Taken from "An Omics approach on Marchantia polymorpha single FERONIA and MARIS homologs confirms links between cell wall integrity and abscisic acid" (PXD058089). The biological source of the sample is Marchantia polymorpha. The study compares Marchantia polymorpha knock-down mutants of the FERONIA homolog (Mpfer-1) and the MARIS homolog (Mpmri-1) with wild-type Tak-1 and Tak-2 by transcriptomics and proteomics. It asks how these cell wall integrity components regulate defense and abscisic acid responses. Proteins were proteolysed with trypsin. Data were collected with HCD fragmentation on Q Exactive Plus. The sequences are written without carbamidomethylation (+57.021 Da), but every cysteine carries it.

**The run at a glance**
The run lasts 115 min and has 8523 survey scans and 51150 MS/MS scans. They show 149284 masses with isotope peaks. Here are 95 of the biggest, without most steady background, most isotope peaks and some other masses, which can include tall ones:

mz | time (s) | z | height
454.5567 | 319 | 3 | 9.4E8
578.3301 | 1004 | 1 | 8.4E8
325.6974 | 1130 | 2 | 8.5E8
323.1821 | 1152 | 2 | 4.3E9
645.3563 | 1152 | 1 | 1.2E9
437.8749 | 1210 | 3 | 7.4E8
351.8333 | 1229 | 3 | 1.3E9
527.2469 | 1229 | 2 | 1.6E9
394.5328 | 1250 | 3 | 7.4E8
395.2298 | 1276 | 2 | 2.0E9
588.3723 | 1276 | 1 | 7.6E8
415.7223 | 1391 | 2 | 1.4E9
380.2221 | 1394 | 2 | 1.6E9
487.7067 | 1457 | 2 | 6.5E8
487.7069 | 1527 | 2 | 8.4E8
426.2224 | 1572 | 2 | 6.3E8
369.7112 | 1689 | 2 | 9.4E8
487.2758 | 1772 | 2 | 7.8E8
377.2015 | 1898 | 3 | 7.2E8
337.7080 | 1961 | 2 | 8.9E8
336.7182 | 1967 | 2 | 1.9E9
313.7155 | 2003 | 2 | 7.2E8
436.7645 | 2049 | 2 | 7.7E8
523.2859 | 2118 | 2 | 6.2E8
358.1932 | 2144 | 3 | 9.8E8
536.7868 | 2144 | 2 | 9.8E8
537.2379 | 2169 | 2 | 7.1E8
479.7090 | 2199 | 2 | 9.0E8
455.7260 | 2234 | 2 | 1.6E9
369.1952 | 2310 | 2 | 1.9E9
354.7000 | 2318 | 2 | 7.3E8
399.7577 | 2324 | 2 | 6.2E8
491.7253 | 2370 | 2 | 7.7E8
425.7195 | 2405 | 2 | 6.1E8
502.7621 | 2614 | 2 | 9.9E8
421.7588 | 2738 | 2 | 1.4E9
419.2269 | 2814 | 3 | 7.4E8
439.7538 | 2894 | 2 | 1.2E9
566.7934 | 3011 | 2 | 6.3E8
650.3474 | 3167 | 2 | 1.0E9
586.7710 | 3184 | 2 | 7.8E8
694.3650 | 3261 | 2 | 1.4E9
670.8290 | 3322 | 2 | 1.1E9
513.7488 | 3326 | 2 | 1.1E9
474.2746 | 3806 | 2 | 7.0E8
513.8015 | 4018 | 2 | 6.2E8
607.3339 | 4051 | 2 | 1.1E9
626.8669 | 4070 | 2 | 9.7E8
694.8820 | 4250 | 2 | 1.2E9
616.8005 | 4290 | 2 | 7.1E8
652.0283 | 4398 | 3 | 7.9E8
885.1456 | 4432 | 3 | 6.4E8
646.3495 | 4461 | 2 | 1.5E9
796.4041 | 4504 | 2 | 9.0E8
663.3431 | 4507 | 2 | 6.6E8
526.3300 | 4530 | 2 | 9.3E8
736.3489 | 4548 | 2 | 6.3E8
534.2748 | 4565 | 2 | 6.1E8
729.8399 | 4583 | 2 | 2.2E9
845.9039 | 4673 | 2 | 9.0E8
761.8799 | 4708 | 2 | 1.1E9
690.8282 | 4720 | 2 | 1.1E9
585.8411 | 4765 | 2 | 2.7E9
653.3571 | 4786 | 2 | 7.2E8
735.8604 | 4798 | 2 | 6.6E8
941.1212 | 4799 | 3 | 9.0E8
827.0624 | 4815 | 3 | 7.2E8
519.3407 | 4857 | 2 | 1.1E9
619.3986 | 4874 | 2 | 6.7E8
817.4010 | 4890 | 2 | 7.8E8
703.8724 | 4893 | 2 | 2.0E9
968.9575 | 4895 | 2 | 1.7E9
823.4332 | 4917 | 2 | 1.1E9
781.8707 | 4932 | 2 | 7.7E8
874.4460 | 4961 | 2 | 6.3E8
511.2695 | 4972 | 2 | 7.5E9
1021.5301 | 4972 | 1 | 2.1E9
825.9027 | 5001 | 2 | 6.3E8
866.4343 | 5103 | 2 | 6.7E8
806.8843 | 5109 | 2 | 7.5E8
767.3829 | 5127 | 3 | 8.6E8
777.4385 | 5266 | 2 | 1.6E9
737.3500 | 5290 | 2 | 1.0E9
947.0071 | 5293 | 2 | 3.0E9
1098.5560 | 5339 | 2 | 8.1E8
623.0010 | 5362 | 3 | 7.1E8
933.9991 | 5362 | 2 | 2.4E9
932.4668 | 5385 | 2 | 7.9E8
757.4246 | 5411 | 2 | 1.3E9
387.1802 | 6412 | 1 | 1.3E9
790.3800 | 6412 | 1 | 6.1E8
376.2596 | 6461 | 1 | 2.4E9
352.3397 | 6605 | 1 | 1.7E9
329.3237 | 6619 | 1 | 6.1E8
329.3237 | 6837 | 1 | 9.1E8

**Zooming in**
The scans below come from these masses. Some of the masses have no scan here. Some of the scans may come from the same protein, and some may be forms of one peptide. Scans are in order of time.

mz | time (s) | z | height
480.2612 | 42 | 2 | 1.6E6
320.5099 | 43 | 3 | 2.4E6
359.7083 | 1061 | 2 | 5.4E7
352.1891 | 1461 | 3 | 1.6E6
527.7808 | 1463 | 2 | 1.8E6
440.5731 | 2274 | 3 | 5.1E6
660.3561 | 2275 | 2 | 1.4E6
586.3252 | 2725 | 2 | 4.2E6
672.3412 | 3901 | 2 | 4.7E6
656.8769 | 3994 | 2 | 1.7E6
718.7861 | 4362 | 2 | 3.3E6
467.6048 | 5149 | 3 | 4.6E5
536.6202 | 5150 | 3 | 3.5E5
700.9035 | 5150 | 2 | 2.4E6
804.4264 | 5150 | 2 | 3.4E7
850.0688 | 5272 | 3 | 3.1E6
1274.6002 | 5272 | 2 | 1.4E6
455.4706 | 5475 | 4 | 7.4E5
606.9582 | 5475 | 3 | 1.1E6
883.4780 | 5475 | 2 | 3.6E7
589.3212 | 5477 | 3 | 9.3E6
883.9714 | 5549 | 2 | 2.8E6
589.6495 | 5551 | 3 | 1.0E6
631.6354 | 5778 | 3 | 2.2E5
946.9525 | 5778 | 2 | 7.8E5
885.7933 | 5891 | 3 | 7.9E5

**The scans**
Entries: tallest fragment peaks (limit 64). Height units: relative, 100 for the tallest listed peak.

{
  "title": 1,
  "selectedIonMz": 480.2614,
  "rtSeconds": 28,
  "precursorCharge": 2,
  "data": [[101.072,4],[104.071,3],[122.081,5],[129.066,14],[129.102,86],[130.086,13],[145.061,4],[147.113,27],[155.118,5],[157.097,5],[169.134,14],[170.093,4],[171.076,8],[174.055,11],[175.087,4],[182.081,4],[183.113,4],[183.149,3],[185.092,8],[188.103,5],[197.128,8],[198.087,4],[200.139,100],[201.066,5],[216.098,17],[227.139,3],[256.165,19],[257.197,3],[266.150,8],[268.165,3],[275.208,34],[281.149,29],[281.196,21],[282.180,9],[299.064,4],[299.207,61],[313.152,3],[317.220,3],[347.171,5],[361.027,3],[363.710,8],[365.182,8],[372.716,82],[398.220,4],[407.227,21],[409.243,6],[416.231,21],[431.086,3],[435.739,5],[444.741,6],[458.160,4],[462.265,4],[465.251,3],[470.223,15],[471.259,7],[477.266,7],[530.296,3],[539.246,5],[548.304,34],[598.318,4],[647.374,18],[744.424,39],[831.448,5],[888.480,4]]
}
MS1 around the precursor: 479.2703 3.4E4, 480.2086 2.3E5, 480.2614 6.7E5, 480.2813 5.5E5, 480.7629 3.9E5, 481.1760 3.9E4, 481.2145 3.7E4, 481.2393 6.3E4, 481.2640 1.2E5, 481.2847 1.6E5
Shortlist:
  AGSPVASDKK, probability 99%
Protein: 26S proteasome non-ATPase regulatory subunit 4 homolog (Mp_5g18070, A0AAF6BJK2)
Annotated peaks: y1-H2O 129.102; y7 2+ 372.716; y7 744.424; y2 275.208; y5 548.304; y1 147.113; y8 2+ 416.231; y8-H2O 2+ 407.227; y6 647.374; b3 216.098; int PVASD 470.223; int PV-CO 169.134; b2 129.066; y1-NH3 130.086; int SP 185.092; int PV 197.128; y7-H2O 2+ 363.710; p-H2O 2+ 471.259; y4 477.266; y9 2+ 444.741; y9-H2O 2+ 435.739; int SP-CO 157.097; a3 188.103; b3-H2O 198.087; int GS 145.061; a2 101.072; int PVASDK 598.318; y9 888.480; int PVA 268.165; b4 313.152; y5-H2O 530.296; y2-H2O 257.197

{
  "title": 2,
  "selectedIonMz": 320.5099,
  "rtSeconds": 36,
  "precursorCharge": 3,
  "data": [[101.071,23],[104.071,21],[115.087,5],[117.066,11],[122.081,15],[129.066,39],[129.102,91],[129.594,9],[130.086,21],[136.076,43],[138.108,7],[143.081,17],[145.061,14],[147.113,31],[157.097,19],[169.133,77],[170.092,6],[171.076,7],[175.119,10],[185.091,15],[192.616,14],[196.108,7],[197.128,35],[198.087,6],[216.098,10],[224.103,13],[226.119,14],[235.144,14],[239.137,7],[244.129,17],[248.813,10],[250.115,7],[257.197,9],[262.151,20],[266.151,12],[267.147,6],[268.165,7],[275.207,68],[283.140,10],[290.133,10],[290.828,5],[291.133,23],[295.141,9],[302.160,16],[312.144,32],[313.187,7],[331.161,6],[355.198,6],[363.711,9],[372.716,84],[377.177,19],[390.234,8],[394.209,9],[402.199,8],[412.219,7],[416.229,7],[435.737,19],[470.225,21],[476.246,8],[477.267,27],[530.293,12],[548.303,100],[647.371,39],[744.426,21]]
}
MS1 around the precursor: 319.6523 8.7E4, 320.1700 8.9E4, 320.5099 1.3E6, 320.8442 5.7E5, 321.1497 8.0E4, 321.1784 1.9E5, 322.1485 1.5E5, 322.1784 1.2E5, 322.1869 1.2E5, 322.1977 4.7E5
The same neutral mass as scan 1, in a different charge state and at about the same time. Recurring here: scan 1's y1, y2, y4, y5, y6, y7, y7 2+ and y8 2+.
Shortlist:
  AGSPVASDKK, probability 99%
Protein: 26S proteasome non-ATPase regulatory subunit 4 homolog (Mp_5g18070, A0AAF6BJK2)
Annotated peaks: y5 548.303; y1-H2O 129.102; y7 2+ 372.716; int PV-CO 169.133; y2 275.207; y6 647.371; b2 129.066; int PV 197.128; y1 147.113; y4 477.267; a2 101.071; y7 744.426; y1-NH3 130.086; int PVASD 470.225; y9-H2O 2+ 435.737; int SP-CO 157.097; int DK 244.129; int SP 185.091; int GS 145.061; y5-H2O 530.293; int GS-CO 117.066; y7 3+ 248.813; b3 216.098; b5-H2O 394.209; y2-NH3 2+ 129.594; y2-H2O 257.197; y7-H2O 2+ 363.711; b4-H2O 295.141; int ASDK 402.199; y3 390.234; y4 2+ 239.137; y2 2+ 138.108; b5 412.219; y8 2+ 416.229; int PVA 268.165; int SDK 331.161; b3-H2O 198.087; int SPVA 355.198

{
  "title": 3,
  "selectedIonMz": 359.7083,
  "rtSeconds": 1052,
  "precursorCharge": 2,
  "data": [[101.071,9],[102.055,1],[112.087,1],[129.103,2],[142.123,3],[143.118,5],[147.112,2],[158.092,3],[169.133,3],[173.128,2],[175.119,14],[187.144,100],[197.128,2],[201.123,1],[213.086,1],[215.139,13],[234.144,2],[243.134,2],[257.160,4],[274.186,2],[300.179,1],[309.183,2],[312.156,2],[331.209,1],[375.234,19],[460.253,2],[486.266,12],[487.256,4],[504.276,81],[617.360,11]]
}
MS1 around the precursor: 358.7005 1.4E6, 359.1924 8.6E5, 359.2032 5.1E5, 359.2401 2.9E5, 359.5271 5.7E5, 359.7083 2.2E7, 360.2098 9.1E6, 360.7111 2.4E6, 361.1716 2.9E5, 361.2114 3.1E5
Shortlist: not identified

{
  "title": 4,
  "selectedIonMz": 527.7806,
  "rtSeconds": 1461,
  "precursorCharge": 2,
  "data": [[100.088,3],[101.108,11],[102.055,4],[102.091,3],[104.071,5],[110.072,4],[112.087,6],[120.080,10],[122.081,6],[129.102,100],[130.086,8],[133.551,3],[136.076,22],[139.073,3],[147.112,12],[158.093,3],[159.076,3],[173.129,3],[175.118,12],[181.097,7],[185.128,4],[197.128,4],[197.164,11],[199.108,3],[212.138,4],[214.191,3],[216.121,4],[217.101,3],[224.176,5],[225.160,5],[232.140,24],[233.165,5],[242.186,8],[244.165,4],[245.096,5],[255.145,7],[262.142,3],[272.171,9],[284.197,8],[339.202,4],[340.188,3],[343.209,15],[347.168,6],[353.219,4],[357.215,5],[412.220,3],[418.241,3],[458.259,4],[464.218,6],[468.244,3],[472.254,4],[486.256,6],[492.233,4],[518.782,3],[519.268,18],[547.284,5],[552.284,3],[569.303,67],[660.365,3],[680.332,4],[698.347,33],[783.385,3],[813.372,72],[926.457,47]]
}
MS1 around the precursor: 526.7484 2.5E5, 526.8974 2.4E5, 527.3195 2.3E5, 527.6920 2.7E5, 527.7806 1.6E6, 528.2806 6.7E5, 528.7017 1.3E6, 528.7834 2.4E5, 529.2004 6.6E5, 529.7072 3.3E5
Shortlist:
  KLDEPEAPR, probability 99%
Protein: SKI-interacting protein SKIP SNW domain-containing protein (AXG93_2587s1430, A0A176WQM2)
Annotated peaks: y7 813.372; y5 569.303; y8 926.457; y6 698.347; p-NH3 2+ 519.268; y3 343.209; y1 175.118; a1 101.108; y2 272.171; b2 242.186; y2-NH3 255.145; immonium R-NH3 112.087; b4 486.256; b2-NH3 225.160; b2-H2O 224.176; b3 357.215; a4 458.259; y6-H2O 680.332; immonium E 102.055; b3-H2O 339.202; y4 472.254; y1-NH3 158.093; b7 783.385; a2 214.191; b3-NH3 340.188; b4-H2O 468.244

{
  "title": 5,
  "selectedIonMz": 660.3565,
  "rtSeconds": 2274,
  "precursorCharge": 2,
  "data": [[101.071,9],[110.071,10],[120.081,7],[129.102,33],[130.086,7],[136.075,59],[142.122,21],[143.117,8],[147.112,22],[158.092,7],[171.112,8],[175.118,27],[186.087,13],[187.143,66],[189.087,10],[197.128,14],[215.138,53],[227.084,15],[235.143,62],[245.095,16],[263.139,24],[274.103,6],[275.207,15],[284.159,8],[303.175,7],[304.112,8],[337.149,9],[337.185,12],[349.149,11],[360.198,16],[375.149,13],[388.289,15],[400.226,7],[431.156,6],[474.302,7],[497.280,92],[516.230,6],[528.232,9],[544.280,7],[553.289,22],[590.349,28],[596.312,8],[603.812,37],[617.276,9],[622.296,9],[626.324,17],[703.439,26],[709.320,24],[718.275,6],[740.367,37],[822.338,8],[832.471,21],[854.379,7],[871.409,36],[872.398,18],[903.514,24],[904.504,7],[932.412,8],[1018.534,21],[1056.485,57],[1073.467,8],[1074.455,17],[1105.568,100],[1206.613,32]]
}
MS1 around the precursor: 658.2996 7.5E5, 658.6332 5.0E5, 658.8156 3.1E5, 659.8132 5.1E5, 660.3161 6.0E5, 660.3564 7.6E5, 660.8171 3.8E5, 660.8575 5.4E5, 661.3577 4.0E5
Shortlist:
  ITSDAEISDIKK, probability 99%
Protein: Uncharacterized protein (AXG93_763s1020, A0A176WPN1)
Annotated peaks: y10 1105.568; a2 187.143; b2 215.138; y11 2+ 603.812; y1-H2O 129.102; y11 1206.613; y5 590.349; y6 703.439; y8 903.514; y1 147.112; y10 2+ 553.289; y9 1018.534; y7 832.471; y3 388.289; y2 275.207; b2-H2O 197.128; int TSDA 375.149; int TS 189.087; b6 617.276; b3-H2O 284.159; int TSD 304.112; b9 932.412; y1-NH3 130.086; y10-H2O 2+ 544.280; int SDA 274.103

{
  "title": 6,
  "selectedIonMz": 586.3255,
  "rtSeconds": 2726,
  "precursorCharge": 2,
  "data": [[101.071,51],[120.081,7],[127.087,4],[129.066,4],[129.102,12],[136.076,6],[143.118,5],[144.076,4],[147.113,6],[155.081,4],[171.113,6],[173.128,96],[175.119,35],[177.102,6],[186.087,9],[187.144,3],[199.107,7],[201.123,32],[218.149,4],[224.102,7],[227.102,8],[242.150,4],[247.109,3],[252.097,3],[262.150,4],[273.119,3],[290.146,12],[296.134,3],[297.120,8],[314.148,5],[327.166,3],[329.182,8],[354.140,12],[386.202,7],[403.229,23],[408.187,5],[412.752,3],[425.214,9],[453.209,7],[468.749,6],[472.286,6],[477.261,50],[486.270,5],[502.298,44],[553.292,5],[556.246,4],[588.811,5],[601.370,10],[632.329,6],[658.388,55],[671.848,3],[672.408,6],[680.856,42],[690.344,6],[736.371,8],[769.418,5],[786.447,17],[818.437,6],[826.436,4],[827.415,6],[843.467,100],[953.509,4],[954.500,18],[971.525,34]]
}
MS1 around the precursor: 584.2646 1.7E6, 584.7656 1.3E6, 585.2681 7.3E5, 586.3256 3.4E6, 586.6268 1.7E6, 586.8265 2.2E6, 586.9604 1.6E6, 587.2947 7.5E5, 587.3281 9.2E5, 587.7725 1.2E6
Shortlist:
  SLQGQGVVIDR, probability 99%
Protein: Uncharacterized protein (AXG93_763s1020, A0A176WPN1)
Annotated peaks: y8 843.467; a2 173.128; y6 658.388; immonium Q 101.071; y9-H2O 2+ 477.261; y4 502.298; y1 175.119; y9 971.525; b2 201.123; y3 403.229; y9-NH3 954.500; y7 786.447; y2 290.146; y5 601.370; int QG 186.087; b3 329.182; b4 386.202; y9 2+ 486.270; int QGQ 314.148; b8 769.418; y8-NH3 826.436; int LQ 242.150; y9-H2O 953.509; y2-NH3 273.119

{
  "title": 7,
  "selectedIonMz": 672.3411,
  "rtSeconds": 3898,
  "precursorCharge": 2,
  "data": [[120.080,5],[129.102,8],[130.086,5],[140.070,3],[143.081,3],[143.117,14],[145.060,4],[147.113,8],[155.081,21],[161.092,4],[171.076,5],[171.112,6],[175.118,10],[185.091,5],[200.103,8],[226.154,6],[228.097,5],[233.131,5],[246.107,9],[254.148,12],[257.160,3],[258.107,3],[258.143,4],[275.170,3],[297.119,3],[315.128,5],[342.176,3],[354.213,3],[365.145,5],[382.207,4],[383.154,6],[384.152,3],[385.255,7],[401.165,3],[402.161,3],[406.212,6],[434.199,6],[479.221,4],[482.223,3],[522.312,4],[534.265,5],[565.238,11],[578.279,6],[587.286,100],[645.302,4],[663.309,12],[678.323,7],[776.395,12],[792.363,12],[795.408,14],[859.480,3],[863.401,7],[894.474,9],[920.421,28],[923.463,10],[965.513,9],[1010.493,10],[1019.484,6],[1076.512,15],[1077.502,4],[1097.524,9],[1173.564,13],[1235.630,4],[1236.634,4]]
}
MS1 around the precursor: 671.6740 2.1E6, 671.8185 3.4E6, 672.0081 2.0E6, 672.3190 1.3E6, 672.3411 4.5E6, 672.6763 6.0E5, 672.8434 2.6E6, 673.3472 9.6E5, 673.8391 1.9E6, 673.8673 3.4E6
Shortlist:
  AVPGVGANLMSGDR, probability 99%
Protein: SKI-interacting protein SKIP SNW domain-containing protein (AXG93_2587s1430, A0A176WQM2)
Annotated peaks: y12 2+ 587.286; y9 920.421; int PG 155.081; y11 1076.512; a2 143.117; y12 1173.564; y7 792.363; int VPG 254.148; y5 565.238; y1 175.118; y6 678.323; y8 863.401; y10 1019.484; y4 434.199; b2 171.112; y12-H2O 2+ 578.279; int PGVGA 382.207; int VGAN 342.176
Probably mixed in: SGTSSFLEQMQK/2 at m/z 671.82, with b2 145.060; y1 147.113; b3 246.107; y2 275.170; y3 406.212; y4 534.265; y5 663.309; y6 776.395; y7 923.463; y8 1010.493; y9 1097.524

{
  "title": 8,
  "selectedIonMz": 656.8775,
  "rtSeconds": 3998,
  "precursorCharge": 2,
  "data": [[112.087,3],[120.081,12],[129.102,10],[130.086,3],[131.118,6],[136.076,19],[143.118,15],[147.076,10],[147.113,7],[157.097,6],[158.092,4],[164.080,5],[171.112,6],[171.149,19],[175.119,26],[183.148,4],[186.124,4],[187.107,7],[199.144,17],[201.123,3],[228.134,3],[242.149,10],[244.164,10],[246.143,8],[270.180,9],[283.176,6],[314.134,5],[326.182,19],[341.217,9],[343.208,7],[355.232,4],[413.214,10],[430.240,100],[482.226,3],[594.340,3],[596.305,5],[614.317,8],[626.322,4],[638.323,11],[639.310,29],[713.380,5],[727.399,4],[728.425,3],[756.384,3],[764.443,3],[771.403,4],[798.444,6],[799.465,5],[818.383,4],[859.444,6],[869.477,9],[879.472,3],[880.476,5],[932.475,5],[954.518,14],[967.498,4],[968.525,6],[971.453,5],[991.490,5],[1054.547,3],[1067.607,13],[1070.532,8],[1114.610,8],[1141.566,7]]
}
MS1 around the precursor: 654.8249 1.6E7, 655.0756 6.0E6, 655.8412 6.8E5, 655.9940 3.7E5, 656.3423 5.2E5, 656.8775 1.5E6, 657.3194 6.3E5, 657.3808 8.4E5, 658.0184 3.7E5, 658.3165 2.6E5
Shortlist:
  VVAALGKEEGIVGA, probability 99%
Protein: a variant or close relative of Uncharacterized protein (AXG93_763s1020, A0A176WPN1)
Annotated peaks: a2 171.149; b2 199.144; b10 954.518; b11 1067.607; y2 147.076; b3 270.180; b4 341.217; y3 246.143; y12 1114.610; y9 859.444; b9-NH3 880.476; y3-H2O 228.134

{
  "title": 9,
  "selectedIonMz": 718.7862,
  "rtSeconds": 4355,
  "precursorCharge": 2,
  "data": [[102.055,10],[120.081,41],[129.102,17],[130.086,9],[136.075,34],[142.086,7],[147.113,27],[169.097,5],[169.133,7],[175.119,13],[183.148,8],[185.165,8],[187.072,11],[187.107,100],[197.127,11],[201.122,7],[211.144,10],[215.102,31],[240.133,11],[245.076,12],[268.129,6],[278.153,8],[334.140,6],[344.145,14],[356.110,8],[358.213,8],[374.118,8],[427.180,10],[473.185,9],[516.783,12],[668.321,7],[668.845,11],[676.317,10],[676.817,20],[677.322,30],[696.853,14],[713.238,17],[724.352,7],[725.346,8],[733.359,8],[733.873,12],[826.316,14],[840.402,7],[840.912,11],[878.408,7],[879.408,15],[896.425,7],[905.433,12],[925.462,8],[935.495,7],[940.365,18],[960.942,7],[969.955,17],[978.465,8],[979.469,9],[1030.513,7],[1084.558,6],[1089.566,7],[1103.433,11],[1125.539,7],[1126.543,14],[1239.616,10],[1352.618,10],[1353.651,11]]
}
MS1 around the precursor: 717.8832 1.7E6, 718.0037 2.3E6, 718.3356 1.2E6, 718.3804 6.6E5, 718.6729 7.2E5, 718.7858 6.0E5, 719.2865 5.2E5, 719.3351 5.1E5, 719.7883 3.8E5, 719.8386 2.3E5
Shortlist:
  EGFYNLCCDMK, probability 98%
Protein: Enoyl reductase (ER) domain-containing protein (AXG93_2528s2020, A0A176WPT1)
Annotated peaks: immonium F 120.081; immonium Y 136.075; y1 147.113; y7 940.365; y5 713.238; y1-H2O 129.102; y6 826.316; y8 1103.433; b2 187.072; a1 102.055; y1-NH3 130.086; y2 278.153; b3 334.140

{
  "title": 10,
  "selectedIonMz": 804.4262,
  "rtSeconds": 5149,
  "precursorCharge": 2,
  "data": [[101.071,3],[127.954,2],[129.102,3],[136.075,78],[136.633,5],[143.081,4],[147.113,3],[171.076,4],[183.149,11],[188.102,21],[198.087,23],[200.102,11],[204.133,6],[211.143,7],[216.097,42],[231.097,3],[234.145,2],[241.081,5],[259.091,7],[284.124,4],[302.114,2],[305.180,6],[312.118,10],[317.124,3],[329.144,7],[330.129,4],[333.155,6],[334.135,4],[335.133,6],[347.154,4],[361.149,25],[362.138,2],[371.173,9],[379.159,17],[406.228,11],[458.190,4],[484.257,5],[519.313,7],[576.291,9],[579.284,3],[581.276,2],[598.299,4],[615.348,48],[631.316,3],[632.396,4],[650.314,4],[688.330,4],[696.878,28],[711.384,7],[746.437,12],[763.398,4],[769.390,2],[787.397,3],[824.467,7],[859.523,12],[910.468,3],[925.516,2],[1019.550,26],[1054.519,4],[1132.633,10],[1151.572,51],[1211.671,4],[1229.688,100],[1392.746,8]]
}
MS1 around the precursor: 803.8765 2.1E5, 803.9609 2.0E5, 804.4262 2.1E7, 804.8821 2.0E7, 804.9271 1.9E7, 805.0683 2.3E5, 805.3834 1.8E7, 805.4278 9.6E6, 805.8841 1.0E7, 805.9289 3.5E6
Shortlist:
  NTYPLCINLLTTGK, probability 99%
Protein: Enoyl reductase (ER) domain-containing protein (AXG93_2528s2020, A0A176WPT1)
Annotated peaks: y11 1229.688; immonium Y 136.075; y11 2+ 615.348; b2 216.097; y12 2+ 696.878; y9 1019.550; b3-H2O 361.149; b2-H2O 198.087; a2 188.102; b3 379.159; y8 859.523; y7 746.437; y4 406.228; int PL-CO 183.149; y10 1132.633; int PLC 371.173; y12 1392.746; y5 519.313; int PL 211.143; int PLCINL 711.384; y3 305.180; y2 204.133; int PLCI 484.257; y6 632.396; y11-H2O 1211.671; int PLCIN 598.299; y1-H2O 129.102; y1 147.113
Probably mixed in: EEAQPGSFLADVMSK/2 at m/z 804.88, with y2 234.145; b2 259.091; b3 330.129; y6 650.314; y7 763.398; y8 910.468; y10 1054.519; y11 1151.572

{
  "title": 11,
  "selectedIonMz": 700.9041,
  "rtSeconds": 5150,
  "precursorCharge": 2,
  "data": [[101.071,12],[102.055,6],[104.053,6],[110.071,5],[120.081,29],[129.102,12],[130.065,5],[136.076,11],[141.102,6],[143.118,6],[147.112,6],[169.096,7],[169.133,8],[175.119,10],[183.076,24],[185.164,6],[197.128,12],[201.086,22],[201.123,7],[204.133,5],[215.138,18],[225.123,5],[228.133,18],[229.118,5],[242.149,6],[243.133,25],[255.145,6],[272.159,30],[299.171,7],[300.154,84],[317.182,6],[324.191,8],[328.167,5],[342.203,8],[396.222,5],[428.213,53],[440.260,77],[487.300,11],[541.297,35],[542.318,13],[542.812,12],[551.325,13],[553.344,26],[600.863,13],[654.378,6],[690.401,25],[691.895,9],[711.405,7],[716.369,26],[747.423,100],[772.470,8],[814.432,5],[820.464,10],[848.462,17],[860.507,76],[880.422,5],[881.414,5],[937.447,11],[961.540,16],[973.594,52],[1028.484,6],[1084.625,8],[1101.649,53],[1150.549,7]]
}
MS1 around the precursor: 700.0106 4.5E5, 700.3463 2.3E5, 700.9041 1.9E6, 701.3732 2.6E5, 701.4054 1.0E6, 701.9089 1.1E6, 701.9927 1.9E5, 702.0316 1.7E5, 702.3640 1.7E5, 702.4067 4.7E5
Shortlist:
  (ac)-SAVQLLGHLPAPR, probability 99%
Protein: SKI-interacting protein SKIP SNW domain-containing protein (AXG93_2587s1430, A0A176WQM2)
Annotated peaks: y7 747.423; b3 300.154; y4 440.260; y8 860.507; y10 1101.649; b4 428.213; y9 973.594; b5 541.297; a3 272.159; y5 553.344; y6 690.401; b2-H2O 183.076; b2 201.086; int VQ 228.133; b8 848.462; b9 961.540; y11 2+ 600.863; y10 2+ 551.325; y10-NH3 2+ 542.812; immonium Q 101.071; y9 2+ 487.300; y1 175.119; a8 820.464; p-H2O 2+ 691.895; y10-NH3 1084.625; b7 711.405; int PA 169.096; int AVQ 299.171; a1 102.055; b6 654.378; int QL 242.149; int PA-CO 141.102; y2-NH3 255.145; immonium H 110.071

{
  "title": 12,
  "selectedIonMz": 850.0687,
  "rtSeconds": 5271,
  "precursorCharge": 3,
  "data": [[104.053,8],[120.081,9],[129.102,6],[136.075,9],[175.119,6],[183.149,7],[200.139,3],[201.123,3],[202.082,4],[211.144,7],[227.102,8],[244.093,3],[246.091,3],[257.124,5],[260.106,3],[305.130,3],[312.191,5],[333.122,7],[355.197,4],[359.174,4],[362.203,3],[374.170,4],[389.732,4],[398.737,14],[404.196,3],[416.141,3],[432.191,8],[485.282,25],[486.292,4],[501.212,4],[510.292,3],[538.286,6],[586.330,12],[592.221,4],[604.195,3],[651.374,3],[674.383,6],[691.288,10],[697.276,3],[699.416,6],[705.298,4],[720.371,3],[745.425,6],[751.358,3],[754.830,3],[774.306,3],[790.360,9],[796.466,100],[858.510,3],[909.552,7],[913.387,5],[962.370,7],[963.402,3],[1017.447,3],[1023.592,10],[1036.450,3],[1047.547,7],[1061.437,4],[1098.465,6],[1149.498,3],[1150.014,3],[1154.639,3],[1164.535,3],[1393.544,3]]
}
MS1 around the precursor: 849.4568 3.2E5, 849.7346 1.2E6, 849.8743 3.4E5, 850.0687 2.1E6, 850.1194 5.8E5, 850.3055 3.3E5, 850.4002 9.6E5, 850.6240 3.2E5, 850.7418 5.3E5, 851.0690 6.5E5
Shortlist:
  SGGMVCVVGMGDNEMNLPLTPAAAR as its M+1 isotope, probability 99%
Protein: Enoyl reductase (ER) domain-containing protein (AXG93_2528s2020, A0A176WPT1)
Annotated peaks: y8 796.466; y5 485.282; y8 2+ 398.737; y6 586.330; y10 1023.592; b7 691.288; b8 790.360; immonium M 104.053; b5 432.191; b4 333.122; int LP 211.144; y9 909.552; int LP-CO 183.149; y7 699.416; y1 175.119; int PLT 312.191; b3 202.082; int VCV 359.174; b6 592.221; y8-H2O 2+ 389.732; int VC 260.106; int GDNE 416.141; int MN 246.091; b14 1393.544; int NE 244.093; y11 1154.639; a5 404.196

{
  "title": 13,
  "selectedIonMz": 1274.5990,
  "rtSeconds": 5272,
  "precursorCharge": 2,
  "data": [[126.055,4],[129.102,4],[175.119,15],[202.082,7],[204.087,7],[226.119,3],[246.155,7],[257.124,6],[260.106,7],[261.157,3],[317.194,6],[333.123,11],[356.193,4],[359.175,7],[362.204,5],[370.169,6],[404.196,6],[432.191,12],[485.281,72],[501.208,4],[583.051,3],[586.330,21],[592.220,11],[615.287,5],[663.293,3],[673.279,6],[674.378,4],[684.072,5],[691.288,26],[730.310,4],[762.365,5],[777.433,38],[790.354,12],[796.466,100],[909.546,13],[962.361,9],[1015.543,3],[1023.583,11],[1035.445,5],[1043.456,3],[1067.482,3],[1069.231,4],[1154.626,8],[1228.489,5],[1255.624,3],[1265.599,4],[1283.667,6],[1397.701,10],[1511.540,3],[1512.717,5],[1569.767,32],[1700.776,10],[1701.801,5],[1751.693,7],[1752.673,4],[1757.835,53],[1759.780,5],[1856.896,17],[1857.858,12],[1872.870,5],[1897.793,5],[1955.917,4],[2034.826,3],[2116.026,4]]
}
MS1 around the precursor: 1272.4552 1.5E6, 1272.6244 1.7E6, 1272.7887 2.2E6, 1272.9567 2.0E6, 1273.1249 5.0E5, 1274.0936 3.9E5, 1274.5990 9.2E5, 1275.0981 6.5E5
Shortlist:
  SGGMVCVVGMGDNEMNLPLTPAAAR as its M+1 isotope, probability 99%
Protein: Enoyl reductase (ER) domain-containing protein (AXG93_2528s2020, A0A176WPT1)
Annotated peaks: y8 796.466; y5 485.281; y17 1757.835; y15 1569.767; b7 691.288; y6 586.330; y18 1856.896; y1 175.119; y9 909.546; b5 432.191; b8 790.354; b6 592.220; y10 1023.583; b4 333.123; y13 1397.701; y16 1700.776; y11 1154.626; b17 1751.693; y2 246.155; b3 202.082; int VCV 359.175; int VC 260.106; y12 1283.667; y3 317.194; a5 404.196; b7-H2O 673.279; a8 762.365; b11 1035.445; p-NH3 2+ 1265.599; y20 2116.026; a7 663.293

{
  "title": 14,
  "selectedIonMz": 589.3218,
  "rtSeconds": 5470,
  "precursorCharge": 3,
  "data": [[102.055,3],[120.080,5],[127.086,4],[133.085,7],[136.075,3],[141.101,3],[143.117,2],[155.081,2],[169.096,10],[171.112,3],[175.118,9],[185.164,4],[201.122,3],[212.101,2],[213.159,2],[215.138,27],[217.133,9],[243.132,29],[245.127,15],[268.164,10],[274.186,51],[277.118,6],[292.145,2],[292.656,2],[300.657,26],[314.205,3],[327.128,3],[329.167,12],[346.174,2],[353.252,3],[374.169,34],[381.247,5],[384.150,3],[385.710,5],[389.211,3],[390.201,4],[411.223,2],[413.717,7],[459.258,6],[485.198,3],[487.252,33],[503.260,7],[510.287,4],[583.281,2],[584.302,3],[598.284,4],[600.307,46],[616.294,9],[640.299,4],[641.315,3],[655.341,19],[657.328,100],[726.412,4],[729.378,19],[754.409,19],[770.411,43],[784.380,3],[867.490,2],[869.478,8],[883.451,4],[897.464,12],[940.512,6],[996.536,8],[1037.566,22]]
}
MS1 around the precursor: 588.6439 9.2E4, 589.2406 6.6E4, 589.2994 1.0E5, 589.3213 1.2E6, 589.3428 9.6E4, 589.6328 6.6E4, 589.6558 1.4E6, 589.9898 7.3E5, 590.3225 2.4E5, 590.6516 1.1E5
Shortlist:
  IEPFELPAVLGPNDVR, probability 99%
Protein: Enoyl reductase (ER) domain-containing protein (AXG93_2528s2020, A0A176WPT1)
Annotated peaks: y6 657.328; y2 274.186; y5 600.307; y7 770.411; int EPF 374.169; b4 487.252; b2 243.132; a2 215.138; y5 2+ 300.657; y10 1037.566; b6 729.378; int PFELPA 655.341; int PF 245.127; y6 2+ 329.167; b8 897.464; int PAV 268.164; int PA 169.096; int PF-CO 217.133; b5 616.294; y1 175.118; y8 869.478; b9 996.536; a4 459.258; y9 940.512; int FE 277.118; y7 2+ 385.710; int LPAV 381.247; immonium F 120.080; y6-NH3 640.299; int VL-CO 185.164; y10-H2O 2+ 510.287; b5-H2O 598.284; int FEL 390.201; int GP-CO 127.086; int AV 171.112; y3 389.211; immonium E 102.055; int PFELP 584.302; int PND 327.128; int GPND 384.150; int PA-CO 141.101; int AV-CO 143.117; int ELPA 411.223; y5-NH3 583.281; y5-NH3 2+ 292.145; int GP 155.081; int VL 213.159; int PN 212.101

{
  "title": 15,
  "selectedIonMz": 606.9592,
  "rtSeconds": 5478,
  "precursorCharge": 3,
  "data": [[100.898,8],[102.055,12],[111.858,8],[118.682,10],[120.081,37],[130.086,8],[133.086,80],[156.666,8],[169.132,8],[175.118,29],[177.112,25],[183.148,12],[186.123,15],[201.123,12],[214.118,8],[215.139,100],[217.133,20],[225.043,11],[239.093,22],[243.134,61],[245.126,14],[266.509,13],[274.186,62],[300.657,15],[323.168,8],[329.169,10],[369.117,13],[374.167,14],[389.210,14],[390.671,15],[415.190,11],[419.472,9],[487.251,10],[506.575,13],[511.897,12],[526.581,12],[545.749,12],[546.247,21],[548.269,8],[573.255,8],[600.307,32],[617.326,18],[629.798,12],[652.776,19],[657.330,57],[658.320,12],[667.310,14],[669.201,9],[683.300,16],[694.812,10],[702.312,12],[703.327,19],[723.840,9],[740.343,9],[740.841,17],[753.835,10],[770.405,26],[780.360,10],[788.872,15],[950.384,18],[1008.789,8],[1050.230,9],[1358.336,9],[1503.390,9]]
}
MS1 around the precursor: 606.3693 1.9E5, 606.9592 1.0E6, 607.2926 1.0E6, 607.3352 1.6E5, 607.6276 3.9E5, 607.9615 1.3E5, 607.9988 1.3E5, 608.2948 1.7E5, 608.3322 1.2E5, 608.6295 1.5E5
Compared with scan 14, the neutral mass is about 52.91 Da heavier. The peaks in common include that scan's y1, y2, y3, y5, y5 2+, y6, y6 2+ and y7. Moved by the same mass: scan 14's b5 to 669.201, b8 to 950.384.
Shortlist:
  IEPFELPAVLGPNDVR plus an iron(III) ion in place of three protons (+52.911 Da), site not determined, probability 90%
Protein: Enoyl reductase (ER) domain-containing protein (AXG93_2528s2020, A0A176WPT1)
Annotated peaks: a2 215.139; y2 274.186; b2 243.134; y6 657.330; immonium F 120.081; y5 600.307; y1 175.118; y7 770.405; int PF-CO 217.133; b8 950.384; y14 2+ 788.872; y5 2+ 300.657; int PF 245.126; y3 389.210; int EPF 374.167; immonium E 102.055; b4 487.251; y6 2+ 329.169; y14-NH3 2+ 780.360; y13 2+ 740.343; b5 669.201

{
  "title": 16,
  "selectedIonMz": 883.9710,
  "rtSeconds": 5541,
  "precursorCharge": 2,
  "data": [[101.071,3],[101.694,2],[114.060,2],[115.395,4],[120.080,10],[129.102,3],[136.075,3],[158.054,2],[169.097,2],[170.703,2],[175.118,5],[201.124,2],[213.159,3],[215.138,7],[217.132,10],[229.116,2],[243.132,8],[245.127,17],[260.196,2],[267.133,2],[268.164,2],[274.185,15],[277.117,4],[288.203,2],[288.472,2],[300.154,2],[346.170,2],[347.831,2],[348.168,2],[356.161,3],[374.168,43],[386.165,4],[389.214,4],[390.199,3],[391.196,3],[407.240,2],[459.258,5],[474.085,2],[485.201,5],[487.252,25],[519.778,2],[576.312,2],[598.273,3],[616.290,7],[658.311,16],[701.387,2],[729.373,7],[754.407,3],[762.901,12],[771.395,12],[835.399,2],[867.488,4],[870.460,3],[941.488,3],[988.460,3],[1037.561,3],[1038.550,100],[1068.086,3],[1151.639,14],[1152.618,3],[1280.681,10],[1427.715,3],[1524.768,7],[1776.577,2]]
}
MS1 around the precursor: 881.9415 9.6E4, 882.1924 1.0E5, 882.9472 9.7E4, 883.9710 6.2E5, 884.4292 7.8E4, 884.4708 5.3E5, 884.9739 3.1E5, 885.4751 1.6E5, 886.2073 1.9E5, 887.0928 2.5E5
Compared with scan 14, this peptide measures about 0.98 Da heavier. The peaks in common include scan 14's b2, b4, b5, b6, y1, y2 and y3. Moved by the same mass: that scan's y6 to 658.311, y7 to 771.395, y8 to 870.460, y10 to 1038.550.
Shortlist:
  IEPFELPAVLGPN(deam)DVR, probability 95%
Protein: Enoyl reductase (ER) domain-containing protein (AXG93_2528s2020, A0A176WPT1)
Annotated peaks: y10 1038.550; int EPF 374.168; b4 487.252; int PF 245.127; y6 658.311; y2 274.185; y11 1151.639; y14 2+ 762.901; y7 771.395; y12 1280.681; int PF-CO 217.132; immonium F 120.080; b2 243.132; b6 729.373; a2 215.138; b5 616.290; a4 459.258; y1 175.118; int FE 277.117; y3 389.214; int FEL 390.199; y8 870.460; int VL 213.159; int EPF-H2O 356.161; a6 701.387; y10 2+ 519.778; int PAV 268.164; int PA 169.097

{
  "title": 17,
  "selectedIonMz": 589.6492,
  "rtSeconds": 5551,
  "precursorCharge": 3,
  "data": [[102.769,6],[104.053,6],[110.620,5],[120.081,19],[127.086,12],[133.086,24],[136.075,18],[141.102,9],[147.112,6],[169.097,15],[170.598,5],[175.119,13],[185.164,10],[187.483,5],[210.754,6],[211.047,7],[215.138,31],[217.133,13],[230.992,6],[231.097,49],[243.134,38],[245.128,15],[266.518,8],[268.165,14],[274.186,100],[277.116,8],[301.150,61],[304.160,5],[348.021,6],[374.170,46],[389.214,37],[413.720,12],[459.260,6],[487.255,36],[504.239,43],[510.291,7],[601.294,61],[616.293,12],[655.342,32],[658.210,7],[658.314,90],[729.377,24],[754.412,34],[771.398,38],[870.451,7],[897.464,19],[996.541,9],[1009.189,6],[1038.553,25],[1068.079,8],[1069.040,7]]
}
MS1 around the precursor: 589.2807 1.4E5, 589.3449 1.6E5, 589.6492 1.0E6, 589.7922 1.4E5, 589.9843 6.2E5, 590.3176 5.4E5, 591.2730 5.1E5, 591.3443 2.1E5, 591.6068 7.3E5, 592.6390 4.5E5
The same neutral mass as scan 16, in a different charge state and at about the same time. The peaks in common include scan 16's b5, b6, y1, y2, y3, y6, y7 and y10.
Shortlist:
  IEPFELPAVLGPN(deam)DVR, probability 99%
Protein: Enoyl reductase (ER) domain-containing protein (AXG93_2528s2020, A0A176WPT1)
Annotated peaks: y2 274.186; y6 658.314; y5 601.294; y5 2+ 301.150; int EPF 374.170; y4 504.239; b2 243.134; y7 771.398; y3 389.214; b4 487.255; int PFELPA 655.342; a2 215.138; y10 1038.553; b6 729.377; immonium F 120.081; b8 897.464; int PA 169.097; int PF 245.128; int PAV 268.165; y1 175.119; int PF-CO 217.133; b5 616.293; int PA-CO 141.102; b9 996.541; int FE 277.116; a4 459.260

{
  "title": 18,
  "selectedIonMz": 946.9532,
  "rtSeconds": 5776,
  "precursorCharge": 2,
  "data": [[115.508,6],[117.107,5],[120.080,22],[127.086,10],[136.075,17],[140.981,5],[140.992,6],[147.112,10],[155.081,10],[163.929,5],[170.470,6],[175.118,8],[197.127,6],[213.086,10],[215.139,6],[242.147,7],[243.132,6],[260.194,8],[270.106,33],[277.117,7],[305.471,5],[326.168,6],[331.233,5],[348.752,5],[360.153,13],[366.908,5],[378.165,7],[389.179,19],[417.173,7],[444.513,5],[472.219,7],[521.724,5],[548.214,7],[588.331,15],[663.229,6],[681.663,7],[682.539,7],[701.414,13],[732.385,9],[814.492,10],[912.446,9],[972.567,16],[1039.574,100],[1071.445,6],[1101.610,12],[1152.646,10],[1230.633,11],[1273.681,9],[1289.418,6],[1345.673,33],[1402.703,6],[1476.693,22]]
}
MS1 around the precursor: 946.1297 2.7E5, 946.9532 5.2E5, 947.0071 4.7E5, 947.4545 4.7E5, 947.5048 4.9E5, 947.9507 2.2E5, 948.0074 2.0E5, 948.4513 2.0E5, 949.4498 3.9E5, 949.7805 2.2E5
Shortlist:
  GPDFMDEESALLEQALK, probability 99%
Protein: 26S proteasome non-ATPase regulatory subunit 4 homolog (Mp_5g18070, A0AAF6BJK2)
Annotated peaks: y12 1345.673; b3 270.106; immonium F 120.080; a4 389.179; y9 972.567; y5 588.331; y6 701.414; int PDF 360.153; y10 1101.610; y11 1230.633; y1 147.112; b2 155.081; a2 127.086; y7 814.492; y2 260.194; b4 417.173; b5 548.214; y3 331.233

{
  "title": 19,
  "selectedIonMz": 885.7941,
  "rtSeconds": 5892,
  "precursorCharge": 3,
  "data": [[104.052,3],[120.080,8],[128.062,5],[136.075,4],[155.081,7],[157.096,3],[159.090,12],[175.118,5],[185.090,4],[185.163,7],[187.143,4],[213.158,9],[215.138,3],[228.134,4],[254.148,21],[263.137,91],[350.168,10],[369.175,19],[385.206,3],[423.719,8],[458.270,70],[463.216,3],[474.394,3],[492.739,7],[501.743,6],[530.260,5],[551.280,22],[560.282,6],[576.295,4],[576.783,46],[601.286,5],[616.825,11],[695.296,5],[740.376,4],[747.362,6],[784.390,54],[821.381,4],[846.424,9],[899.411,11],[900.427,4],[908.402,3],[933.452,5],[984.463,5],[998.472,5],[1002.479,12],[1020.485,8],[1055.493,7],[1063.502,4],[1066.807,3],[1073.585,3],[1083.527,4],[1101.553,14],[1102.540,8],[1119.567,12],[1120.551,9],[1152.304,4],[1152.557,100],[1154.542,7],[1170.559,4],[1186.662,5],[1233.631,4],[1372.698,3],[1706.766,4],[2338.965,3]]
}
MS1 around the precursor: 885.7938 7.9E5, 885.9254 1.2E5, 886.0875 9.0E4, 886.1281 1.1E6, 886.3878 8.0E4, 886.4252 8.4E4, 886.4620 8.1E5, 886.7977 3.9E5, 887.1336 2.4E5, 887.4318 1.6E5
Shortlist:
  VLGDQSFVSSVLASLPGVDPNDPSVR, probability 99%
Protein: 26S proteasome non-ATPase regulatory subunit 4 homolog (Mp_5g18070, A0AAF6BJK2)
Annotated peaks: y11 1152.557; y4 458.270; y7 784.390; y11 2+ 576.783; int PGV 254.148; int PGVD 369.175; b11-H2O 1101.553; b10-H2O 1002.479; b11 1119.567; y8 899.411; b2 213.158; b8 846.424; immonium F 120.080; b10 1020.485; b11-NH3 1102.540; int PG 155.081; y10 1055.493; a2 185.163; b7 747.362; y1 175.118; b9 933.452; y9 998.472; int PS 185.090; b14-H2O 1372.698; b4 385.206; int GV 157.096

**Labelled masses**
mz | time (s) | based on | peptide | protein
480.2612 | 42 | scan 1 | AGSPVASDKK | 26S proteasome non-ATPase regulatory subunit 4 homolog (A0AAF6BJK2)
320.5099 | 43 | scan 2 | AGSPVASDKK | 26S proteasome non-ATPase regulatory subunit 4 homolog (A0AAF6BJK2)
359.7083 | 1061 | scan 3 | unlabelled | -
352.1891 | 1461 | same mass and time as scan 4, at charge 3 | KLDEPEAPR | SKI-interacting protein SKIP SNW domain-containing protein (A0A176WQM2)
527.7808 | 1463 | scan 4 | KLDEPEAPR | SKI-interacting protein SKIP SNW domain-containing protein (A0A176WQM2)
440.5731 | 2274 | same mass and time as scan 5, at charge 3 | ITSDAEISDIKK | Uncharacterized protein (A0A176WPN1)
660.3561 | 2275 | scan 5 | ITSDAEISDIKK | Uncharacterized protein (A0A176WPN1)
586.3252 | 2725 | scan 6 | SLQGQGVVIDR | Uncharacterized protein (A0A176WPN1)
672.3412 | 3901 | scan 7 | AVPGVGANLMSGDR | SKI-interacting protein SKIP SNW domain-containing protein (A0A176WQM2)
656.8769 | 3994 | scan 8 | VVAALGKEEGIVGA | a variant or close relative of Uncharacterized protein (A0A176WPN1)
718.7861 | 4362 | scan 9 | EGFYNLCCDMK | Enoyl reductase (ER) domain-containing protein (A0A176WPT1)
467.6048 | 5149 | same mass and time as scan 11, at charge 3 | (ac)-SAVQLLGHLPAPR | SKI-interacting protein SKIP SNW domain-containing protein (A0A176WQM2)
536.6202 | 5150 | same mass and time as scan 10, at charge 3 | NTYPLCINLLTTGK | Enoyl reductase (ER) domain-containing protein (A0A176WPT1)
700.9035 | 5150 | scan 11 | (ac)-SAVQLLGHLPAPR | SKI-interacting protein SKIP SNW domain-containing protein (A0A176WQM2)
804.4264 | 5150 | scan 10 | NTYPLCINLLTTGK | Enoyl reductase (ER) domain-containing protein (A0A176WPT1)
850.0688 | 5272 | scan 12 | SGGMVCVVGMGDNEMNLPLTPAAAR as its M+1 isotope | Enoyl reductase (ER) domain-containing protein (A0A176WPT1)
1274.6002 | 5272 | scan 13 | SGGMVCVVGMGDNEMNLPLTPAAAR as its M+1 isotope | Enoyl reductase (ER) domain-containing protein (A0A176WPT1)
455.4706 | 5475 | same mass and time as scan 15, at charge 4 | IEPFELPAVLGPNDVR with an iron(III) ion in place of three protons (+52.911 Da) (unlocalised) | Enoyl reductase (ER) domain-containing protein (A0A176WPT1)
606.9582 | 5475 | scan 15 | IEPFELPAVLGPNDVR and an iron(III) ion in place of three protons (+52.911 Da), position not fixed by the fragments | Enoyl reductase (ER) domain-containing protein (A0A176WPT1)
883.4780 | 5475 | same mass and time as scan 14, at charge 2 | IEPFELPAVLGPNDVR | Enoyl reductase (ER) domain-containing protein (A0A176WPT1)
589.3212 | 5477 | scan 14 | IEPFELPAVLGPNDVR | Enoyl reductase (ER) domain-containing protein (A0A176WPT1)
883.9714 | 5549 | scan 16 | IEPFELPAVLGPN(deam)DVR | Enoyl reductase (ER) domain-containing protein (A0A176WPT1)
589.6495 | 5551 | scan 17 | IEPFELPAVLGPN(deam)DVR | Enoyl reductase (ER) domain-containing protein (A0A176WPT1)
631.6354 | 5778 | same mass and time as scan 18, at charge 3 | GPDFMDEESALLEQALK | 26S proteasome non-ATPase regulatory subunit 4 homolog (A0AAF6BJK2)
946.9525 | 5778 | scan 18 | GPDFMDEESALLEQALK | 26S proteasome non-ATPase regulatory subunit 4 homolog (A0AAF6BJK2)
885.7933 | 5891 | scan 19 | VLGDQSFVSSVLASLPGVDPNDPSVR | 26S proteasome non-ATPase regulatory subunit 4 homolog (A0AAF6BJK2)

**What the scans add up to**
- Scans 1, 2, 18 and 19: 3 peptides of 26S proteasome non-ATPase regulatory subunit 4 homolog (Mp_5g18070, A0AAF6BJK2). These scans cover residues 114-123, 294-310 and 369-394 of its 420 residues.
- Scans 4, 7 and 11: 3 peptides of SKI-interacting protein SKIP SNW domain-containing protein (AXG93_2587s1430, A0A176WQM2). These scans cover residues 2-14 and 350-372 of its 611 residues.
- Scans 5, 6 and 8: 3 peptides of Uncharacterized protein (AXG93_763s1020, A0A176WPN1) or of its close relatives.
- Scans 9, 10, 12, 13, 14, 15, 16 and 17: 4 peptides of Enoyl reductase (ER) domain-containing protein (AXG93_2528s2020, A0A176WPT1). These scans cover residues 34-49, 121-131, 281-305 and 317-330 of its 368 residues.